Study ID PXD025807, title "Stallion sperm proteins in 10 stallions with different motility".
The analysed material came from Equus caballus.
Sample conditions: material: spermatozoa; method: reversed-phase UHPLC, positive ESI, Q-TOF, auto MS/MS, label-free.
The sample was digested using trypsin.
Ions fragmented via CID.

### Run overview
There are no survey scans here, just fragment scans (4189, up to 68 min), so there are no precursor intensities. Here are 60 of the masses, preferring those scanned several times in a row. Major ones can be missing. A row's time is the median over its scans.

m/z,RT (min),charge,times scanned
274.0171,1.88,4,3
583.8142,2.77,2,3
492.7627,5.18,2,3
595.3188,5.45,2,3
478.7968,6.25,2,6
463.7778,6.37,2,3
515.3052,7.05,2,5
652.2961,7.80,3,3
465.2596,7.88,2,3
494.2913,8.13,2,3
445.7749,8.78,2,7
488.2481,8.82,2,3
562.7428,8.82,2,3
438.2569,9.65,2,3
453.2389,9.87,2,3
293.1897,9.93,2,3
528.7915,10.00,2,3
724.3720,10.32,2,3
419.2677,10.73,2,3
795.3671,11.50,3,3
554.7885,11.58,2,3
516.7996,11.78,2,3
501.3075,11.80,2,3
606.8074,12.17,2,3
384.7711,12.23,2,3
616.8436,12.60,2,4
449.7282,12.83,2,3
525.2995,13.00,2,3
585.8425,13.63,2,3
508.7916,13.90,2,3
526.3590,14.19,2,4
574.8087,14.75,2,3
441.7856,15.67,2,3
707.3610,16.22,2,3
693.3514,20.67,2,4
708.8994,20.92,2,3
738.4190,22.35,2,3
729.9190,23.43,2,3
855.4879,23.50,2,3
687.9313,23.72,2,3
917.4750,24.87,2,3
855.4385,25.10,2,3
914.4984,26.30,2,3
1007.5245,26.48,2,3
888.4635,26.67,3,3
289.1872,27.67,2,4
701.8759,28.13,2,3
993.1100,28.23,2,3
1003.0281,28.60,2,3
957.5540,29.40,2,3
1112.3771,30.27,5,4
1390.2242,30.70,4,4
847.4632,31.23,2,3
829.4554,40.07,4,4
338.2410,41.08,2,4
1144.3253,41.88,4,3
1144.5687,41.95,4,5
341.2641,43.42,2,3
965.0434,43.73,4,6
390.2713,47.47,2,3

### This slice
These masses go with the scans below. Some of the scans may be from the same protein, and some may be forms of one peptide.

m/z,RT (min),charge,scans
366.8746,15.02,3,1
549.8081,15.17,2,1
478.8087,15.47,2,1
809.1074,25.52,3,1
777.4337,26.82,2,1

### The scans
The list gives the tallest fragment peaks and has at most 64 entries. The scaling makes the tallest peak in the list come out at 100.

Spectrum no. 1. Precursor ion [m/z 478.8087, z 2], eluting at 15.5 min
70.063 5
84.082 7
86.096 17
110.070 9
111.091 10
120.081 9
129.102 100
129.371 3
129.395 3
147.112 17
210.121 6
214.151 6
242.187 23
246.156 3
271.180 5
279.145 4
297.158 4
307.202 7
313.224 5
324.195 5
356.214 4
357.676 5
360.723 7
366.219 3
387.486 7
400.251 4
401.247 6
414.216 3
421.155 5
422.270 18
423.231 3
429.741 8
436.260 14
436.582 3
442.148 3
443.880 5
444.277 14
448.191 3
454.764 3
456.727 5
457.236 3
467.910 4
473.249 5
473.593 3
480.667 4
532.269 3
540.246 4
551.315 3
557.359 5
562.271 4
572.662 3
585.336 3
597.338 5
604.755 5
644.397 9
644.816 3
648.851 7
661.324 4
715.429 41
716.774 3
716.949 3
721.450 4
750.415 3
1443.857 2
Interpreted peaks: 147.112 (y(1) +K), 444.277 (y(4) +PSI), 557.359 (y(5) +I), 644.397 (y(6) +S), 715.429 (y(7) +A), 422.270 (y(8) 2+ +K), 242.187 (b(2) +IK), 313.224 (b(3) +A), 400.251 (b(4) +S), 129.102 (y(1)-H2O), 70.063 (imm P), 86.096 (imm L/I)
Leading candidate: IKASIPSIK
Estimated probability: 0.99
Runners-up: none close
From: Phosphoglycerate kinase 2 (PGK2, Q8MIF7)

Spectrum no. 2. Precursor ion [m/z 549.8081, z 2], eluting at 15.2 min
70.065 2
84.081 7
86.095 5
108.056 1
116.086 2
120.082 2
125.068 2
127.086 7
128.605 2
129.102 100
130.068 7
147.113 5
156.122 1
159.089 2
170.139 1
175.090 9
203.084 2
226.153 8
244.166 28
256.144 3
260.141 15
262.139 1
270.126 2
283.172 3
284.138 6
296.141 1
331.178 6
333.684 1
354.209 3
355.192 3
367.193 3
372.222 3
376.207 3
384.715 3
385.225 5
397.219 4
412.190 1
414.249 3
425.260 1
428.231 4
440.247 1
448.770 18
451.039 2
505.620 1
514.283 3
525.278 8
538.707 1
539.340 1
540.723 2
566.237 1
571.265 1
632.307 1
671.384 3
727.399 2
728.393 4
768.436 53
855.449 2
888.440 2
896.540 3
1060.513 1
Interpreted peaks: 147.113 (y(1) +K), 244.166 (y(2) +P), 372.222 (y(3) +Q), 671.384 (y(5) +WI), 768.436 (y(6) +P), 896.540 (y(7) +K), 448.770 (y(7) 2+), 514.283 (y(8) 2+ +M), 203.084 (b(2) +AM), 331.178 (b(3) +K), 428.231 (b(4) +P), 727.399 (b(6) +WI), 855.449 (b(7) +Q), 129.102 (y(1)-H2O), 226.153 (y(2)-H2O), 355.192 (y(3)-NH3), 376.207 (y(6)-NH3 2+), 175.090 (a(2)), 256.144 (PW-CO internal), 260.141 (MK internal), 284.138 (PW internal), 397.219 (PWI internal), 525.278 (PWIQ internal), 70.065 (imm P), 84.081 (imm K-NH3), 86.095 (imm L/I), 159.089 (imm W)
Leading candidate: AMKPWIQPK
Estimated probability: 0.99
Runners-up: none close
From: Alpha-S2-casein (CSN1S2, P02663, Bos taurus), a common contaminant

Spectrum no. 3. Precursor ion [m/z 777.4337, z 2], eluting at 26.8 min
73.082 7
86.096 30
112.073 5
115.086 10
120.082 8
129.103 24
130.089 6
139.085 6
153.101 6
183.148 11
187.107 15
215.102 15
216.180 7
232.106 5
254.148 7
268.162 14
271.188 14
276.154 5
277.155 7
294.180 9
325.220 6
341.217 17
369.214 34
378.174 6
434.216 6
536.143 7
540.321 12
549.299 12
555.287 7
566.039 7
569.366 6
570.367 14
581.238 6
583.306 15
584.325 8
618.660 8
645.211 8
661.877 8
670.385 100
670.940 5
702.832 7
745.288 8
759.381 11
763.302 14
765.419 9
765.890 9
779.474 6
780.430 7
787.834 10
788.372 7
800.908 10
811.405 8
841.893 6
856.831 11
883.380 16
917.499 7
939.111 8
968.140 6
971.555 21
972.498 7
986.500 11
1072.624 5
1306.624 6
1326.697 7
Interpreted peaks: no assignments
Leading candidate: no reliable match

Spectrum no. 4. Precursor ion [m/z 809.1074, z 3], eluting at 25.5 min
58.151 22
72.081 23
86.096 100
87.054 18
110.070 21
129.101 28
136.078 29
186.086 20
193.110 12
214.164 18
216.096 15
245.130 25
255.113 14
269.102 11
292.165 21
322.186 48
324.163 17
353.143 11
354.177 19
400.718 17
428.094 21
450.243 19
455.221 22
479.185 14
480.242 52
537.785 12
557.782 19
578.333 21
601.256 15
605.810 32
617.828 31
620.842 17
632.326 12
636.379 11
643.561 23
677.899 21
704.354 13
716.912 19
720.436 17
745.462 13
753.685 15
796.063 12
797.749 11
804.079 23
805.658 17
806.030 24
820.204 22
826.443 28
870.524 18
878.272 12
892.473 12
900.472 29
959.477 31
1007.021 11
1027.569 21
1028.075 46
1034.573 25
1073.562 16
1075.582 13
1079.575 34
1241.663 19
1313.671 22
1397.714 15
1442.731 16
Interpreted peaks: 959.477 (y(8)), 480.242 (y(8) 2+), 1027.569 (y(18) 2+), 186.086 (b(2) +NA), 620.842 (b(12) 2+), 1075.582 (b(20) 2+), 129.101 (y(1)-H2O), 354.177 (b(4)-H2O), 87.054 (a(1)), 72.081 (imm V), 86.096 (imm L/I), 1028.075 (y(18) 2+ isotope)
Leading candidate: NASVFINRPALGILPPENFVEK
Estimated probability: 0.60
Runners-up: none close
From: 4-aminobutyrate aminotransferase, mitochondrial (ABAT, A0A5F5PIM6), if the peptide is right

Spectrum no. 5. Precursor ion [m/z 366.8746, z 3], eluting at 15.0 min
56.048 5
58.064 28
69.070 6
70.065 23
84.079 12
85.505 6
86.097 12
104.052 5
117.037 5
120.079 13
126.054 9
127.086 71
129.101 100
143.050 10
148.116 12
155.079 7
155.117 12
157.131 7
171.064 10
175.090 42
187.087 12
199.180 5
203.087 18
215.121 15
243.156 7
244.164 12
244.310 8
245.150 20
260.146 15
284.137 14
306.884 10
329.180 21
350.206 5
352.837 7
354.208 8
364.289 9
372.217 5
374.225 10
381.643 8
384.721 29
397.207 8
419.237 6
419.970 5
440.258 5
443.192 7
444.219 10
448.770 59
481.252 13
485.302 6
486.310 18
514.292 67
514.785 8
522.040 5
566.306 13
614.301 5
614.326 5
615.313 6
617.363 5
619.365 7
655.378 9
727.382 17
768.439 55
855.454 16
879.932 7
Same neutral mass as scan 2, in a different charge state and at about the same time. Recurring here: that scan's b(2), b(6), b(7), y(2), y(3), y(6), y(7) 2+ and y(8) 2+.
Interpreted peaks: 244.164 (y(2) +PK), 372.217 (y(3) +Q), 485.302 (y(4) +I), 243.156 (y(4) 2+), 768.439 (y(6) +PW), 384.721 (y(6) 2+), 448.770 (y(7) 2+ +K), 514.292 (y(8) 2+ +M), 203.087 (b(2) +AM), 614.301 (b(5) +KPW), 727.382 (b(6) +I), 855.454 (b(7) +Q), 129.101 (y(1)-H2O), 354.208 (y(3)-H2O), 440.258 (y(7)-NH3 2+), 175.090 (a(2)), 70.065 (imm P), 86.097 (imm L/I), 104.052 (imm M)
Leading candidate: AMKPWIQPK
Estimated probability: 0.98
Runners-up: none close
From: Alpha-S2-casein (CSN1S2, P02663, Bos taurus), a common contaminant

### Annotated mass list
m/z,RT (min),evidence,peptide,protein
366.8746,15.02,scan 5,AMKPWIQPK,"CSN1S2 of Bos taurus, a contaminant"
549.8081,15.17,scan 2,AMKPWIQPK,"CSN1S2 of Bos taurus, a contaminant"
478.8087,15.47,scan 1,IKASIPSIK,PGK2
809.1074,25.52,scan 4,NASVFINRPALGILPPENFVEK (uncertain),"ABAT, if the peptide is right"
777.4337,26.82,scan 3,no label,-